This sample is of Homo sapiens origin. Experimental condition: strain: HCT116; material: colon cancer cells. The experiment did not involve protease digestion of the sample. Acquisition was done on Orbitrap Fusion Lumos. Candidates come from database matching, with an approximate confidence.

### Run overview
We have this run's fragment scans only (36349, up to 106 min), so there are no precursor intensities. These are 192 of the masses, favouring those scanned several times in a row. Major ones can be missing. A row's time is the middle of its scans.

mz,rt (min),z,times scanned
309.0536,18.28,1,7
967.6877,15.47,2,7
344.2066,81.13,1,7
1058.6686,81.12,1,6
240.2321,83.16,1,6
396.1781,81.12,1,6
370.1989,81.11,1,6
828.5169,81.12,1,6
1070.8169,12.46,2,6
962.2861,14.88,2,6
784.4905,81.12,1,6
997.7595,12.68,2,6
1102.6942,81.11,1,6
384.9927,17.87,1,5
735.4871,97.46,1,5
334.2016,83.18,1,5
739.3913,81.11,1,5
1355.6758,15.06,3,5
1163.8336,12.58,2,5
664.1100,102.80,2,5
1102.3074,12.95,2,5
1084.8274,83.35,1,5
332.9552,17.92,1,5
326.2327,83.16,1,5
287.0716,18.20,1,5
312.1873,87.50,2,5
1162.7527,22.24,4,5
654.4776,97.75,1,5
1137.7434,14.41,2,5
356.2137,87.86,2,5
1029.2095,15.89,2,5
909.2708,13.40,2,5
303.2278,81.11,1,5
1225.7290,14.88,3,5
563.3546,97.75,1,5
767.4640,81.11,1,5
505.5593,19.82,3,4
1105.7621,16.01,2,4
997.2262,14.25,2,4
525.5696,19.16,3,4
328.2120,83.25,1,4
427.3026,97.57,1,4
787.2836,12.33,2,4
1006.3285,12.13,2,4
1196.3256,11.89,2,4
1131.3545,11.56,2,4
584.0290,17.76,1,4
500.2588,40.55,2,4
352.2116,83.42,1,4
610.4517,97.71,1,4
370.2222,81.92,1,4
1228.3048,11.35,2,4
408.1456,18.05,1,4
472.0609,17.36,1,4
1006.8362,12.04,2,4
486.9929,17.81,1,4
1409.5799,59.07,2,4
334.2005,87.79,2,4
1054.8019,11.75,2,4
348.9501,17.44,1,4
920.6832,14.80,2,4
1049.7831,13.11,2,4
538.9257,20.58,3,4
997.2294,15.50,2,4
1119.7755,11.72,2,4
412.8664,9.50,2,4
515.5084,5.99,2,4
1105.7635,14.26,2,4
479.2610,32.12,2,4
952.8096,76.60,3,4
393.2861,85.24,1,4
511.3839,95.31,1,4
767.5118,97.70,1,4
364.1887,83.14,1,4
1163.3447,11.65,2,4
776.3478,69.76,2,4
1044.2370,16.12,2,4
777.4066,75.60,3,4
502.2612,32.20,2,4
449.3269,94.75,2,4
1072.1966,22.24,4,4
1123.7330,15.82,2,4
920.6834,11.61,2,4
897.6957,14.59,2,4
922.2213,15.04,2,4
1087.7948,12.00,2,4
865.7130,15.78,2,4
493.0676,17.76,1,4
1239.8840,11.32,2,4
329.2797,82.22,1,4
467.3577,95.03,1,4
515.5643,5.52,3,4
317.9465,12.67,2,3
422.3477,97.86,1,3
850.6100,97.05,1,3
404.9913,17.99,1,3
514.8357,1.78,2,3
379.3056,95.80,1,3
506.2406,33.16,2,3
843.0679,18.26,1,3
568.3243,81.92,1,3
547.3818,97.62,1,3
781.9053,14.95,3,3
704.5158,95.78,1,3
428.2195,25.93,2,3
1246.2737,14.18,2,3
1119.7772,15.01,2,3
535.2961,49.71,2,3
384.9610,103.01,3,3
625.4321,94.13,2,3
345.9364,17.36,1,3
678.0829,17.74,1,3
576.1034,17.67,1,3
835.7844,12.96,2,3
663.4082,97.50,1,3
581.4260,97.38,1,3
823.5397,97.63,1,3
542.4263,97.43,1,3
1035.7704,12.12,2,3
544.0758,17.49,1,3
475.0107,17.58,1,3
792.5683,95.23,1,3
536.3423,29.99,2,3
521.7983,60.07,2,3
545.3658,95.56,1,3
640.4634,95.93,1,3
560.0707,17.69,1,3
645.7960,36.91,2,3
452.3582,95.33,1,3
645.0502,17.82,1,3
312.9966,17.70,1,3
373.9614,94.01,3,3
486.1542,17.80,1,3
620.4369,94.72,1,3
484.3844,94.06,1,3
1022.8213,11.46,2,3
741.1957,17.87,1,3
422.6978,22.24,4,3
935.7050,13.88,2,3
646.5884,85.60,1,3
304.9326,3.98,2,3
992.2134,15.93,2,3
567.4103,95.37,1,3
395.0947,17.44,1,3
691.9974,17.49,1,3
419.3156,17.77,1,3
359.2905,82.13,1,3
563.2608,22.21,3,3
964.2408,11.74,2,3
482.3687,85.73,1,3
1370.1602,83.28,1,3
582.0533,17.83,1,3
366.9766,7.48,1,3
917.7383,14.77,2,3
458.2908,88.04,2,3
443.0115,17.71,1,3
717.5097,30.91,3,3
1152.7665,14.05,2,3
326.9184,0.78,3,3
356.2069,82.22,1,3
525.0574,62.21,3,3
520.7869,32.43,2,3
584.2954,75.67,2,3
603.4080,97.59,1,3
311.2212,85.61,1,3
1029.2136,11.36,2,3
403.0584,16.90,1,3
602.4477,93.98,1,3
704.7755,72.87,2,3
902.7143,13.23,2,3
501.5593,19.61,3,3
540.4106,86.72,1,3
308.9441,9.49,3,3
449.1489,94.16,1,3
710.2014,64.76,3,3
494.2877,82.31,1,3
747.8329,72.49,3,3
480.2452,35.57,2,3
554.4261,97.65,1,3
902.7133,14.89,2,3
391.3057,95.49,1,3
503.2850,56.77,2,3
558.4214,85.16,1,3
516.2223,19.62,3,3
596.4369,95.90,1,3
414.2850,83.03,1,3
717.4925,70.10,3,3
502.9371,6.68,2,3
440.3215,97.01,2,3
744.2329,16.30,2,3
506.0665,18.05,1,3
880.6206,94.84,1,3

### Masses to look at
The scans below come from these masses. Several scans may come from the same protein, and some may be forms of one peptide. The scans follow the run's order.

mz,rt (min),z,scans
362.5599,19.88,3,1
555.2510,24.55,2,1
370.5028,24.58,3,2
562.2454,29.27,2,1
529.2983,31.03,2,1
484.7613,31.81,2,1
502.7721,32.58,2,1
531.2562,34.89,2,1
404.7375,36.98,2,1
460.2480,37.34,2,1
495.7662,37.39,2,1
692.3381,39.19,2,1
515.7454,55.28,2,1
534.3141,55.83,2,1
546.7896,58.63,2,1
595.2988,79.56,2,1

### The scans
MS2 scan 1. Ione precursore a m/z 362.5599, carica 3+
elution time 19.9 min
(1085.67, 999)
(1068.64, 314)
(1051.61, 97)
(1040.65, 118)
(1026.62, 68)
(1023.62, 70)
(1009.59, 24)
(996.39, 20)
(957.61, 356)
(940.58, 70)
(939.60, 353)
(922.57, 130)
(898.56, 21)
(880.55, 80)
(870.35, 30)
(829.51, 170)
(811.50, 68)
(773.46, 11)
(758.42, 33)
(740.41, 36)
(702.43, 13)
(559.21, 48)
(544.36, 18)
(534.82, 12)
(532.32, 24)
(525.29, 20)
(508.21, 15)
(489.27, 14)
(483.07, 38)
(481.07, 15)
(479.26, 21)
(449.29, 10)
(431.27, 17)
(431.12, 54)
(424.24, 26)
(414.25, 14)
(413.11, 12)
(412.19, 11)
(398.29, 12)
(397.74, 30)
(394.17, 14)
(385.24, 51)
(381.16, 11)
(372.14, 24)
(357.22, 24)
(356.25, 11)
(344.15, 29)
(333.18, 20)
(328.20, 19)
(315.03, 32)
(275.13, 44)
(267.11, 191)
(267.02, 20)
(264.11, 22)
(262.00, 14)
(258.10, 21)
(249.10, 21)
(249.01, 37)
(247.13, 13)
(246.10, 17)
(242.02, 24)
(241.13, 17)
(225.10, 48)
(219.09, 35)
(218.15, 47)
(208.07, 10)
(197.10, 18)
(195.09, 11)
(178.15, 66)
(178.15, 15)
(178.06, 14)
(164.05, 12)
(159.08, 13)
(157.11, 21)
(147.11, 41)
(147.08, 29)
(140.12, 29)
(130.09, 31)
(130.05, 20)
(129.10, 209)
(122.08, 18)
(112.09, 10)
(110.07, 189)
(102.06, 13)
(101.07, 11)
Candidate: RRAGTIRKQ
Confidence: 85%
Not ruled out: RRQITQRK [10%]
Another sequence also explains some of the peaks.
From: NADH dehydrogenase [ubiquinone] iron-sulfur protein 5 (NDUFS5, O43920)
Matched peaks, taking the likeliest candidate:
147.08 y1
431.27 y3
544.36 y4
702.43 y6
773.46 y7
157.11 b2^2+
328.20 b6^2+
811.50 b7
939.60 b8
130.05 y1-17
414.25 y3-17
424.24 b4-17
525.29 b5-17
397.74 b7-17^2+
922.57 b8-17
356.25 a3
1085.67 prec
101.07 immonium Q
112.09 immonium R-17

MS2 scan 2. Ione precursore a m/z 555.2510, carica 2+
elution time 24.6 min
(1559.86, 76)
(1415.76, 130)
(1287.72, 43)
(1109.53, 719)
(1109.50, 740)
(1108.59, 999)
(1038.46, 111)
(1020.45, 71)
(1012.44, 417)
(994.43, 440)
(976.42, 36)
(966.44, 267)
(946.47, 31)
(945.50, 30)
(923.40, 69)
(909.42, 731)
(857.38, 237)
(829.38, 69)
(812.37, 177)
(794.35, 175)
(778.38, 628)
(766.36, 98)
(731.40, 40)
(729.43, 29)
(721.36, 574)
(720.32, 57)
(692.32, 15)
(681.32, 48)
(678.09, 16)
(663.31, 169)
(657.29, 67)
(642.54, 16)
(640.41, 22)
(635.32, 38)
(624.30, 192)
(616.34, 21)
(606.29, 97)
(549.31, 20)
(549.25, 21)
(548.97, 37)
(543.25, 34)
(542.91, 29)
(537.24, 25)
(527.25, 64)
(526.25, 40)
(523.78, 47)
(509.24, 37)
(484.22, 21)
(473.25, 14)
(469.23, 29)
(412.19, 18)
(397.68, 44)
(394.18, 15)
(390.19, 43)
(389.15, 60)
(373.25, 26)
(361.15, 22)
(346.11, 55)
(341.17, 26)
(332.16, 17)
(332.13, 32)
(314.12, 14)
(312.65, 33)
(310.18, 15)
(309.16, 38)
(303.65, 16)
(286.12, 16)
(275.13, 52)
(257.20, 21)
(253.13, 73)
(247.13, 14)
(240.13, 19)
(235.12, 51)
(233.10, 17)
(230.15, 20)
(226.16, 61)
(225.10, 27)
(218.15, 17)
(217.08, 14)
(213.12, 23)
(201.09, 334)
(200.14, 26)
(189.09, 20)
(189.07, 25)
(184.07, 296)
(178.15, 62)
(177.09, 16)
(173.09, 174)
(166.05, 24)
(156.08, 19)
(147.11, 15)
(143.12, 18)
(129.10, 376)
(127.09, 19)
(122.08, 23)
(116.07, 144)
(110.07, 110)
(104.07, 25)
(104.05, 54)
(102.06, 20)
Candidate: AEMGPPHHHP
Confidence: 99%
Not ruled out: none
From: Calcium homeostasis endoplasmic reticulum protein (CHERP, Q8IWX8)
Matched peaks:
116.07 y1
253.13 y2
390.19 y3
527.25 y4
624.30 y5
312.65 y5^2+
721.36 y6
778.38 y7
909.42 y8
1038.46 y9
201.09 b2
332.13 b3
389.15 b4
720.32 b7
857.38 b8
994.43 b9
235.12 y2-18
509.24 y4-18
1020.45 y9-18
314.12 b3-18
976.42 b9-18
173.09 a2
361.15 a4
692.32 a7
829.38 a8
966.44 a9
1109.50 prec
286.12 internal-MGP
412.19 internal-HHH
469.23 internal-PPHH
606.29 internal-PPHHH
102.06 immonium E
104.05 immonium M
110.07 immonium H

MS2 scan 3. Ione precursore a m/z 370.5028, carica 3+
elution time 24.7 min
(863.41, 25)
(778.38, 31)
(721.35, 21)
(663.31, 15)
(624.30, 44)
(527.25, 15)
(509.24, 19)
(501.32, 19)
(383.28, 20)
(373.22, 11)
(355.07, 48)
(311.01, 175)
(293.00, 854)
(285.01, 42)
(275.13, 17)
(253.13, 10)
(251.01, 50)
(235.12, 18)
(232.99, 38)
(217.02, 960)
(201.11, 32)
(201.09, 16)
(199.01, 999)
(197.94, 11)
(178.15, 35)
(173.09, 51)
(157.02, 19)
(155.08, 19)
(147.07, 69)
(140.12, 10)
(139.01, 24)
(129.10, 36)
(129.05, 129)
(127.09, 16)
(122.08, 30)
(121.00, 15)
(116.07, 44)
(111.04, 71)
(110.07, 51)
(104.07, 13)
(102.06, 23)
Same neutral mass as scan 2, at another charge and at about the same time. Recurring here: that scan's b2, y1, y2, y4, y5, y6 and y7.
Candidate: AEMGPPHHHP
Confidence: 90%
Not ruled out: none
From: Calcium homeostasis endoplasmic reticulum protein (CHERP, Q8IWX8)
Matched peaks:
116.07 y1
253.13 y2
527.25 y4
624.30 y5
721.35 y6
778.38 y7
201.09 b2
235.12 y2-18
509.24 y4-18
173.09 a2
102.06 immonium E
110.07 immonium H

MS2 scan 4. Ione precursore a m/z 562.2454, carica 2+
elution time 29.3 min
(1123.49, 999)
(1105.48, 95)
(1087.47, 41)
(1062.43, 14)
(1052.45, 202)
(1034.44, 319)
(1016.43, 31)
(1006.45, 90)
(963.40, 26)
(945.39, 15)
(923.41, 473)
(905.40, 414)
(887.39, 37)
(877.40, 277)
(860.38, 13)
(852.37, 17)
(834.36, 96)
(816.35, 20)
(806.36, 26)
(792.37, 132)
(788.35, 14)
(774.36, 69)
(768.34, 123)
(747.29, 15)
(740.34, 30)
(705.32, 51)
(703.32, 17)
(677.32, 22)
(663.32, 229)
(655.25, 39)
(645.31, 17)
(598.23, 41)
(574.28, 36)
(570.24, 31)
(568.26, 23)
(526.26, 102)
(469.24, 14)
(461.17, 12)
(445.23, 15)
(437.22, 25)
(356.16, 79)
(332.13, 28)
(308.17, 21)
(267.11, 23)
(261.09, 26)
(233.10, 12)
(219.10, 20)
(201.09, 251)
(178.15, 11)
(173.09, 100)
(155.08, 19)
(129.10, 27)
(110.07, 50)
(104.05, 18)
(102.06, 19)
Candidate: AEMEHGLHEA
Confidence: 99%
Not ruled out: none
From: Ubiquitin carboxyl-terminal hydrolase 54 (USP54, Q70EL1)
Matched peaks:
219.10 y2
356.16 y3
469.24 y4
526.26 y5
663.32 y6
792.37 y7
923.41 y8
1052.45 y9
201.09 b2
332.13 b3
461.17 b4
598.23 b5
655.25 b6
768.34 b7
905.40 b8
1034.44 b9
645.31 y6-18
774.36 y7-18
887.39 b8-18
1016.43 b9-18
173.09 a2
570.24 a5
740.34 a7
877.40 a8
1006.45 a9
1123.49 prec
233.10 internal-EM-28
261.09 internal-EM
267.11 internal-EH
308.17 internal-HGL
437.22 internal-EHGL
445.23 internal-HGLH
102.06 immonium E
104.05 immonium M
110.07 immonium H

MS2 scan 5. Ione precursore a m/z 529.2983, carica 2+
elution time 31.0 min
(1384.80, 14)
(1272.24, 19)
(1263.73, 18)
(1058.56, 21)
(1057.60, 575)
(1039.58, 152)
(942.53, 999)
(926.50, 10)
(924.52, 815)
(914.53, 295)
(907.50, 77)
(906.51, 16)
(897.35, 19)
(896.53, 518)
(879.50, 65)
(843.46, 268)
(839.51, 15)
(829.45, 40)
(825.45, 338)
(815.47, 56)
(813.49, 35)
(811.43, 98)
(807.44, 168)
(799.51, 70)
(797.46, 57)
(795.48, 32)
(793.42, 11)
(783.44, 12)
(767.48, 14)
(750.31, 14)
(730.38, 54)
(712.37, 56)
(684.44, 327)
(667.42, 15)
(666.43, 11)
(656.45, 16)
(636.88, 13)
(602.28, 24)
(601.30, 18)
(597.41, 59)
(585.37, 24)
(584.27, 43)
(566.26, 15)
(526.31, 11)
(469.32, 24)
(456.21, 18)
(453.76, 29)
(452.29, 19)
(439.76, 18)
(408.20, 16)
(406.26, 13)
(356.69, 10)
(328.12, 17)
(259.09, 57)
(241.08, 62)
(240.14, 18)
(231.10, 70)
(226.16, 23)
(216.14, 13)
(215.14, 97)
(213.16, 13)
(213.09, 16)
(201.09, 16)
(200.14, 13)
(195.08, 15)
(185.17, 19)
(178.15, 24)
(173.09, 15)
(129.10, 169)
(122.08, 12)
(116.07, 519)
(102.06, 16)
Candidate: EESKQKLVP
Confidence: 99%
Not ruled out: none
From: GATOR1 complex protein NPRL2 (NPRL2, Q8WTW4)
Matched peaks:
116.07 y1
215.14 y2
799.51 y7
259.09 b2
602.28 b5
730.38 b6
843.46 b7
942.53 b8
241.08 b2-18
328.12 b3-18
456.21 b4-18
584.27 b5-18
712.37 b6-18
356.69 b6-18^2+
825.45 b7-18
924.52 b8-18
102.06 a1
231.10 a2
815.47 a7
914.53 a8
1057.60 prec
185.17 internal-LV-28
213.16 internal-LV
216.14 internal-SK
469.32 internal-QKLV

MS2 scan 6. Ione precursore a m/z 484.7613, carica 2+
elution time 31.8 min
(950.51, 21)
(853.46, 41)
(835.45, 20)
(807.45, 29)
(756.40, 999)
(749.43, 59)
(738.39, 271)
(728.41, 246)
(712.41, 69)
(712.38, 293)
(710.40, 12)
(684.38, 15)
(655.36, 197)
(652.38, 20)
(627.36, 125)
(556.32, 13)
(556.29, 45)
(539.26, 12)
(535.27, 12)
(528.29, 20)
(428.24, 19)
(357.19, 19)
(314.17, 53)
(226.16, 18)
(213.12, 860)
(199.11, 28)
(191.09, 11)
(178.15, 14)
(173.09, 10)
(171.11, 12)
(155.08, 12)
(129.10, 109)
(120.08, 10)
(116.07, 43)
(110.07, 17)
Candidate: AERQAVTPP
Confidence: 99%
Not ruled out: none
From: Phosphoacetylglucosamine mutase (PGM3, O95394)
Matched peaks:
116.07 y1
213.12 y2
314.17 y3
357.19 b3
556.29 b5
655.36 b6
756.40 b7
853.46 b8
539.26 b5-17
738.39 b7-18
835.45 b8-18
173.09 a2
528.29 a5
627.36 a6
728.41 a7
171.11 internal-AV
199.11 internal-TP

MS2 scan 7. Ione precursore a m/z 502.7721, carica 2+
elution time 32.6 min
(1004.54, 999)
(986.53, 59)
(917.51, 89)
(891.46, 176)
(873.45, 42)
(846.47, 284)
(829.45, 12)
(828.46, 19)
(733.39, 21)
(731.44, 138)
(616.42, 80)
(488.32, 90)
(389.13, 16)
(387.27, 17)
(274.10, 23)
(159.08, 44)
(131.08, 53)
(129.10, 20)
Candidate: SADDKTVRL
Confidence: 99%
Not ruled out: none
From: Serine-threonine kinase receptor-associated protein (STRAP, Q9Y3F4)
Matched peaks:
387.27 y3
488.32 y4
616.42 y5
731.44 y6
846.47 y7
917.51 y8
159.08 b2
274.10 b3
389.13 b4
873.45 b8
828.46 y7-18
829.45 y7-17
131.08 a2
1004.54 prec

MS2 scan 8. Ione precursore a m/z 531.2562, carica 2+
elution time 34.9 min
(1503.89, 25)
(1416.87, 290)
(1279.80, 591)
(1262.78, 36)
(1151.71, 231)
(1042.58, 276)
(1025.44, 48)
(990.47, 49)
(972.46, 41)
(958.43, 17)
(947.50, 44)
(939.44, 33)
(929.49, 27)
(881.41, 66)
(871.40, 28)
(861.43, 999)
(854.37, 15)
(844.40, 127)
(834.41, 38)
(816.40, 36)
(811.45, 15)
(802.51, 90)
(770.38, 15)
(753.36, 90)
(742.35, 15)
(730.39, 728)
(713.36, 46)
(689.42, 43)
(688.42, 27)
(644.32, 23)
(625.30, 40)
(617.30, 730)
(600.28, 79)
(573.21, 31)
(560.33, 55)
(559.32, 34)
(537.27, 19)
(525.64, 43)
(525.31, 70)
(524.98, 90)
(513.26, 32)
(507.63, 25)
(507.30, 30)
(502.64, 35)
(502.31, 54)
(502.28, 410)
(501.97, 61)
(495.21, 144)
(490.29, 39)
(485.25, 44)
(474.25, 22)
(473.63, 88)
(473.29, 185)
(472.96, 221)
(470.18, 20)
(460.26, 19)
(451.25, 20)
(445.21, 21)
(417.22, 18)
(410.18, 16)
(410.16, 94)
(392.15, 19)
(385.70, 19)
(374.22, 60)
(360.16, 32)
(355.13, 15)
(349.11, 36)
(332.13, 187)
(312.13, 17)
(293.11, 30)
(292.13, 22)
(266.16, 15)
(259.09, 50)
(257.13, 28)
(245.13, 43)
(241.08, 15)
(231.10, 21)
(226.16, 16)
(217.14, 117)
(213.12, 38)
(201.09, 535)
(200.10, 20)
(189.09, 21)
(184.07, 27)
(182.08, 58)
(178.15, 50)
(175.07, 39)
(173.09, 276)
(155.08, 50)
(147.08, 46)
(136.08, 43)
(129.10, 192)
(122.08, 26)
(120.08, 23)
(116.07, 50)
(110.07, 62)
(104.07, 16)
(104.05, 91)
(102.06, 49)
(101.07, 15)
Candidate: AEMLDQRQA
Confidence: 99%
Not ruled out: none
From: E3 ubiquitin-protein ligase BRE1A (RNF20, Q5VTR2)
Matched peaks:
374.22 y3
502.28 y4
617.30 y5
730.39 y6
861.43 y7
990.47 y8
201.09 b2
332.13 b3
445.21 b4
844.40 b7
972.46 b8
200.10 y2-18
485.25 y4-17
600.28 y5-17
713.36 y6-17
173.09 a2
417.22 a4
816.40 a7
217.14 internal-ML-28
245.13 internal-ML
360.16 internal-MLD
101.07 immonium Q
102.06 immonium E
104.05 immonium M

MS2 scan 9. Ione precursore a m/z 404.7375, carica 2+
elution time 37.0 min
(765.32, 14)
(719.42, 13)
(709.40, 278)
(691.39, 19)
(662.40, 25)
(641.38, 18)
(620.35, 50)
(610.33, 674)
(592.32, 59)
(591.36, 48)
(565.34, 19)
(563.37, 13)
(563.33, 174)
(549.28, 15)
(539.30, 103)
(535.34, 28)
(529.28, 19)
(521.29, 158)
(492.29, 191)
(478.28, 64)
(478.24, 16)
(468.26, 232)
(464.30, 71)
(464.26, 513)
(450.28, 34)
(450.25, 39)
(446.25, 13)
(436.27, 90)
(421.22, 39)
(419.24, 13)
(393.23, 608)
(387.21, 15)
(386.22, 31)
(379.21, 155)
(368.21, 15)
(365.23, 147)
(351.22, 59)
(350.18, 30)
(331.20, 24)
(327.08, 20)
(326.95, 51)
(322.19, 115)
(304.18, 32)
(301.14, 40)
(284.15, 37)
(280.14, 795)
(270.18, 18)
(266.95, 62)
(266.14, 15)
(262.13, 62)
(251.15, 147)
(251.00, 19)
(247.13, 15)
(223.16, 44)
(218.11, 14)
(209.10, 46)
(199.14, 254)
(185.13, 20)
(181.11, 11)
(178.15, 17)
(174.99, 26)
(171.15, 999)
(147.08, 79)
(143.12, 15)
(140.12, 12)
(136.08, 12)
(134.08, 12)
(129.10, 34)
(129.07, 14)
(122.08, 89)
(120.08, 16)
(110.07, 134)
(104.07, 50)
Candidate: VVAAHLAGA
Confidence: 99%
Not ruled out: none
From: Cartilage intermediate layer protein 2 (CILP2, Q8IUL8)
Matched peaks:
147.08 y2
218.11 y3
331.20 y4
468.26 y5
539.30 y6
610.33 y7
709.40 y8
199.14 b2
270.18 b3
478.28 b5
591.36 b6
662.40 b7
719.42 b8
129.07 y2-18
171.15 a2
450.28 a5
563.37 a6
280.14 internal-AAH
322.19 internal-AHL
379.21 internal-VAAH
393.23 internal-AAHL
110.07 immonium H

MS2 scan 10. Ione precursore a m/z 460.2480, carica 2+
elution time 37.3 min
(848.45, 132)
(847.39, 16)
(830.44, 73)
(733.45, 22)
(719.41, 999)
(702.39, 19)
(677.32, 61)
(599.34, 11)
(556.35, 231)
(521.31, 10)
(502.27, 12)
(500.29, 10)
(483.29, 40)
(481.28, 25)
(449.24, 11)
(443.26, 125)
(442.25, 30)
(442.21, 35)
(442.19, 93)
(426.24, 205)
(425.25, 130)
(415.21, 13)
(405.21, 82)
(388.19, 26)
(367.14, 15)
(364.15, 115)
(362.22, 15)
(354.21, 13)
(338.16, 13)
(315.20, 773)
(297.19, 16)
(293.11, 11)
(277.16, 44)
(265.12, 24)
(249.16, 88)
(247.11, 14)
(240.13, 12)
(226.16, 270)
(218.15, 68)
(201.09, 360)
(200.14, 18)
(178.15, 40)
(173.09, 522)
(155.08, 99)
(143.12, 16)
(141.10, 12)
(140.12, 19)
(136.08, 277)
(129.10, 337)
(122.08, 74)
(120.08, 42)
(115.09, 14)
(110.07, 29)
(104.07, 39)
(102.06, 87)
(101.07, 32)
Candidate: AEYLQPKA
Confidence: 99%
Not ruled out: none
From: Transforming growth factor beta receptor type 3 (TGFBR3, Q03167)
Matched peaks:
218.15 y2
315.20 y3
443.26 y4
556.35 y5
719.41 y6
848.45 y7
201.09 b2
364.15 b3
830.44 b7
200.14 y2-18
297.19 y3-18
425.25 y4-18
426.24 y4-17
702.39 y6-17
173.09 a2
226.16 internal-PK
249.16 internal-YL-28
265.12 internal-EY-28
277.16 internal-YL
293.11 internal-EY
354.21 internal-QPK
405.21 internal-YLQ
502.27 internal-YLQP
101.07 immonium Q
102.06 immonium E
136.08 immonium Y

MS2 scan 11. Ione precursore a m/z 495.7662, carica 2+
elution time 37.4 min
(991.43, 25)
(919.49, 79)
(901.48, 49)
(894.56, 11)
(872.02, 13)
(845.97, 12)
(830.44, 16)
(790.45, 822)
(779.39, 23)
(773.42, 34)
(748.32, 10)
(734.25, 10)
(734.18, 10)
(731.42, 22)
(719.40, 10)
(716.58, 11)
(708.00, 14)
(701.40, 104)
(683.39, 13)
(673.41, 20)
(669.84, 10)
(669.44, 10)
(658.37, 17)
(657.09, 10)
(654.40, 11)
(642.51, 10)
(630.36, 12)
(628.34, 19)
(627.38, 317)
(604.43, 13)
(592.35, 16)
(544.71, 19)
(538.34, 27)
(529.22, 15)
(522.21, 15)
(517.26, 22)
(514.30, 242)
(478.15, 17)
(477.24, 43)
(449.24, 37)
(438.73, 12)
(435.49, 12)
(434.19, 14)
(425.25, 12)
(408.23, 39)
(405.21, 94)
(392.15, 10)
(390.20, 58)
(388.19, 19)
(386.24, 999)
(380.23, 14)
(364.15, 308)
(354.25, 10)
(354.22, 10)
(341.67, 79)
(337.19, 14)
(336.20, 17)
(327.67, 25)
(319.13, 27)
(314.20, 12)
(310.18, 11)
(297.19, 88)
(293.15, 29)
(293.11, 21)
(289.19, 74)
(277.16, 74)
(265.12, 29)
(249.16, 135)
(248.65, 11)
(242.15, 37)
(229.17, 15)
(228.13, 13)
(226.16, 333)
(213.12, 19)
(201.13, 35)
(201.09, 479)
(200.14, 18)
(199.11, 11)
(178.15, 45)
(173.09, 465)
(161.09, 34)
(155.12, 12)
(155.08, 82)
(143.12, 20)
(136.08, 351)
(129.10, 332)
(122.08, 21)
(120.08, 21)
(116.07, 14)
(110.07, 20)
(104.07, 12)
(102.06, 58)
Compared with scan 10, this peptide measures about 71.04 Da heavier. The peaks in common include scan 10's b2, b3 and b7. Shifted by that mass: scan 10's y2 to 289.19 (y3 here), y3 to 386.24 (y4 here), y4 to 514.30 (y5 here), y5 to 627.38 (y6 here), y6 to 790.45 (y7 here).
Candidate: AEYLQPKAA
Confidence: 99%
Not ruled out: none
From: Transforming growth factor beta receptor type 3 (TGFBR3, Q03167)
Matched peaks:
161.09 y2
289.19 y3
386.24 y4
514.30 y5
627.38 y6
314.20 y6^2+
790.45 y7
919.49 y8
201.09 b2
364.15 b3
477.24 b4
830.44 b7
901.48 b8
773.42 y7-17
173.09 a2
449.24 a4
200.14 internal-KA
226.16 internal-PK
242.15 internal-LQ
249.16 internal-YL-28
265.12 internal-EY-28
277.16 internal-YL
293.11 internal-EY
297.19 internal-PKA
354.22 internal-QPK
405.21 internal-YLQ
425.25 internal-QPKA
102.06 immonium E
136.08 immonium Y

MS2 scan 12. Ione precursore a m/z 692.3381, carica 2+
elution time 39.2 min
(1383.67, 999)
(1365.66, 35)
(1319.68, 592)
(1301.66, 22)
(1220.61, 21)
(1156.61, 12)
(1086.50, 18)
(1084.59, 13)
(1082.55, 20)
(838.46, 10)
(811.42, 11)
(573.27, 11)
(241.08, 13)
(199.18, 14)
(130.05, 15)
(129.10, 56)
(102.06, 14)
Candidate: VSDRDRNLM(+15.99)VY
Confidence: 60%
Not ruled out: none
From: Cleavage and polyadenylation specificity factor subunit 1 (CPSF1, Q10570), if the peptide is right
Matched peaks:
811.42 y6
1082.55 y8
573.27 b5
1086.50 b9-17
1383.67 prec

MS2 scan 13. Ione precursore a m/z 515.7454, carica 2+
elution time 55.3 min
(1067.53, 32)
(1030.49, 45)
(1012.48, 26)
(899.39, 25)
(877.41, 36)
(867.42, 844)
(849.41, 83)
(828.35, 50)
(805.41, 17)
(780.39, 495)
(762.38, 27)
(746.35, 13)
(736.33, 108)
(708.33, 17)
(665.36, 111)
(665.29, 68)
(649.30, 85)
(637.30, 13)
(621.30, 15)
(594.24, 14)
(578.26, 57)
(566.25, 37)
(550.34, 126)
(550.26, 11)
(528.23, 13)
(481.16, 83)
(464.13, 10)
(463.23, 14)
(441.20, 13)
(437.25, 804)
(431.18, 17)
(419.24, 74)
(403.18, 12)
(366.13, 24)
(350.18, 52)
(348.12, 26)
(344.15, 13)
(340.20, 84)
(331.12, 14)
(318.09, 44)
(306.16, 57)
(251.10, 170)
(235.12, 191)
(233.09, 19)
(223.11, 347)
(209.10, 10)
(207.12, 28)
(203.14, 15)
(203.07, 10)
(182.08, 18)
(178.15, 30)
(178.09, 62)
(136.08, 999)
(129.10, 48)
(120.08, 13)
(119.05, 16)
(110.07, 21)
Candidate: YSDDIPHAL
Confidence: 99%
Not ruled out: none
From: Eukaryotic translation initiation factor 3 subunit E (EIF3E, P60228)
Matched peaks:
203.14 y2
340.20 y3
437.25 y4
550.34 y5
665.36 y6
780.39 y7
867.42 y8
251.10 b2
366.13 b3
481.16 b4
594.24 b5
828.35 b7
899.39 b8
419.24 y4-18
762.38 y7-18
849.41 y8-18
233.09 b2-18
348.12 b3-18
441.20 b8-18^2+
223.11 a2
566.25 a5
1030.49 prec
203.07 internal-SD
207.12 internal-PH-28
209.10 internal-HA
235.12 internal-PH
306.16 internal-PHA
318.09 internal-SDD
344.15 internal-DDI
431.18 internal-SDDI
463.23 internal-DIPH
110.07 immonium H
136.08 immonium Y

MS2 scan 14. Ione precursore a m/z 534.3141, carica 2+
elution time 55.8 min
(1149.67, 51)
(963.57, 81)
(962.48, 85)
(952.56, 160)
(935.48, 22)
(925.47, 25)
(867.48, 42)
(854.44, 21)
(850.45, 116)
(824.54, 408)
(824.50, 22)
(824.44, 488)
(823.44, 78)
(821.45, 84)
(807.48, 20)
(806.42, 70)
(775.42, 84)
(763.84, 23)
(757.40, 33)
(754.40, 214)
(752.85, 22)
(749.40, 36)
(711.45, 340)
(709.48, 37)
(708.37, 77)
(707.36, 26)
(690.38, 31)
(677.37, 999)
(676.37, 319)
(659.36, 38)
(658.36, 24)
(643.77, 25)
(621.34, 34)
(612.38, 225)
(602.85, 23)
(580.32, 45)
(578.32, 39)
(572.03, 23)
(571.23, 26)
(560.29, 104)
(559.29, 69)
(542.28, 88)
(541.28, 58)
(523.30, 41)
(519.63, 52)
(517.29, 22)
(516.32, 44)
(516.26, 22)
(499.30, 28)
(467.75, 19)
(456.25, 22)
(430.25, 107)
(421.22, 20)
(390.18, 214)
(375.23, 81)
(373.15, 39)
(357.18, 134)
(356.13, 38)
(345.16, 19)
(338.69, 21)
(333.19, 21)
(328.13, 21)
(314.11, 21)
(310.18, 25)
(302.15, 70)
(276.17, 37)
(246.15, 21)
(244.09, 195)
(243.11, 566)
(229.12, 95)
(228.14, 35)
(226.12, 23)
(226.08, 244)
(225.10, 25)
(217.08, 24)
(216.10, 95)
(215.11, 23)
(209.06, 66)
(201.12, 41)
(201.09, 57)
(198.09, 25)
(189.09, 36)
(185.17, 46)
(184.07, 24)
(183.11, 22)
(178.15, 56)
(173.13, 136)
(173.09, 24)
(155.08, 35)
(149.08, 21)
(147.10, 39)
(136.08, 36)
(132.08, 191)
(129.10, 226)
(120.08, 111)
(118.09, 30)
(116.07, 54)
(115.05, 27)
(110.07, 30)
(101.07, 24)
Candidate: NELVIRVQP
Confidence: 99%
Not ruled out: none
From: Glucose-6-phosphate 1-dehydrogenase (G6PD, P11413)
Matched peaks:
116.07 y1
499.30 y4
612.38 y5
711.45 y6
824.54 y7
244.09 b2
357.18 b3
456.25 b4
824.50 b7
952.56 b8
226.12 y2-18
226.08 b2-18
807.48 b7-17
216.10 a2
101.07 immonium Q
Likely also present: NQFPGFKEV (2+), giving y1 118.09, b2 243.11, y3 375.23, b3 390.18, y6 676.37, y7 823.44

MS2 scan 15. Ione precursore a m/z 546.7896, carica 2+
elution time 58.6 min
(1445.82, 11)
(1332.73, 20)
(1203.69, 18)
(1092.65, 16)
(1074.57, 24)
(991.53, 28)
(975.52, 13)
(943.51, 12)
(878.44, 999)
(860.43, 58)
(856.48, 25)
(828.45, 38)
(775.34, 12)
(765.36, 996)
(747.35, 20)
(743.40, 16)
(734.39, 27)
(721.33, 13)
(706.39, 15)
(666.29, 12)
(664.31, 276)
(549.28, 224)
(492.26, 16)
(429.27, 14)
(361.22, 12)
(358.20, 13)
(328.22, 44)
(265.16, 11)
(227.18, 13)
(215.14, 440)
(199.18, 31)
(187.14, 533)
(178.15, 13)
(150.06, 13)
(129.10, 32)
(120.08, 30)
Candidate: TLITDGMRSV
Confidence: 99%
Not ruled out: none
From: Cleavage and polyadenylation specificity factor subunit 1 (CPSF1, Q10570)
Matched peaks:
361.22 y3
492.26 y4
549.28 y5
664.31 y6
765.36 y7
878.44 y8
991.53 y9
215.14 b2
328.22 b3
429.27 b4
747.35 y7-18
860.43 y8-18
187.14 a2
199.18 internal-LI-28
227.18 internal-LI

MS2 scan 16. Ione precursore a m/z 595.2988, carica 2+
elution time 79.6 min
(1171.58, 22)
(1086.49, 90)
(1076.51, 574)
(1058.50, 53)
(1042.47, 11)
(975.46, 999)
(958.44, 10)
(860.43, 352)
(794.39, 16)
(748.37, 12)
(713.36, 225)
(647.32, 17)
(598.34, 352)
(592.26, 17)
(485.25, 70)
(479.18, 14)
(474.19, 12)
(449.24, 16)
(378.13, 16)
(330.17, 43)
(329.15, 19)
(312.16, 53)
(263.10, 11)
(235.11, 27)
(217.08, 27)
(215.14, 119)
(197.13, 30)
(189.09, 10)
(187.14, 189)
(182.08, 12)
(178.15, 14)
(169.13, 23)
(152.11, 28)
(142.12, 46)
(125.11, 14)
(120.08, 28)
Candidate: LTDFDIRFY
Confidence: 99%
Not ruled out: none
From: Casein kinase II subunit alpha' (CSNK2A2, P19784)
Matched peaks:
182.08 y1
329.15 y2
485.25 y3
598.34 y4
713.36 y5
860.43 y6
975.46 y7
1076.51 y8
215.14 b2
330.17 b3
592.26 b5
958.44 y7-17
1058.50 y8-18
197.13 b2-18
312.16 b3-18
187.14 a2
189.09 internal-TD-28
217.08 internal-TD
235.11 internal-DF-28
263.10 internal-DF
378.13 internal-DFD
479.18 internal-TDFD
120.08 immonium F

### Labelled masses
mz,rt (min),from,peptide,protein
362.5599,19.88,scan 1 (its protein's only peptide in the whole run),RRAGTIRKQ,NDUFS5 (rests on one peptide)
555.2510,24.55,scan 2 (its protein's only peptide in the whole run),AEMGPPHHHP,CHERP (rests on one peptide)
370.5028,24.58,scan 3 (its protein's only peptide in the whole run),AEMGPPHHHP,CHERP (rests on one peptide)
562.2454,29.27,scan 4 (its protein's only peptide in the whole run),AEMEHGLHEA,USP54 (rests on one peptide)
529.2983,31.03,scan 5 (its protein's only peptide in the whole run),EESKQKLVP,NPRL2 (rests on one peptide)
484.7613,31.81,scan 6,AERQAVTPP,PGM3
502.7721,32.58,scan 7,SADDKTVRL,STRAP
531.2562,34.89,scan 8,AEMLDQRQA,RNF20
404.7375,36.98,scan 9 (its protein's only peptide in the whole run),VVAAHLAGA,CILP2 (rests on one peptide)
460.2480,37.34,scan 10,AEYLQPKA,TGFBR3
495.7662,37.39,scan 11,AEYLQPKAA,TGFBR3
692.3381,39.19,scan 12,VSDRDRNLM(+15.99)VY (uncertain),"CPSF1, if the peptide is right"
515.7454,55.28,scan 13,YSDDIPHAL,EIF3E
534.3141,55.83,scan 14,NELVIRVQP,G6PD
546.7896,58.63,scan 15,TLITDGMRSV,CPSF1
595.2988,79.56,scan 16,LTDFDIRFY,CSNK2A2

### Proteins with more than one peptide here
- Scans 10 and 11: 2 peptides of Transforming growth factor beta receptor type 3 (TGFBR3, Q03167). These scans cover residues 210-218 of its 851 residues.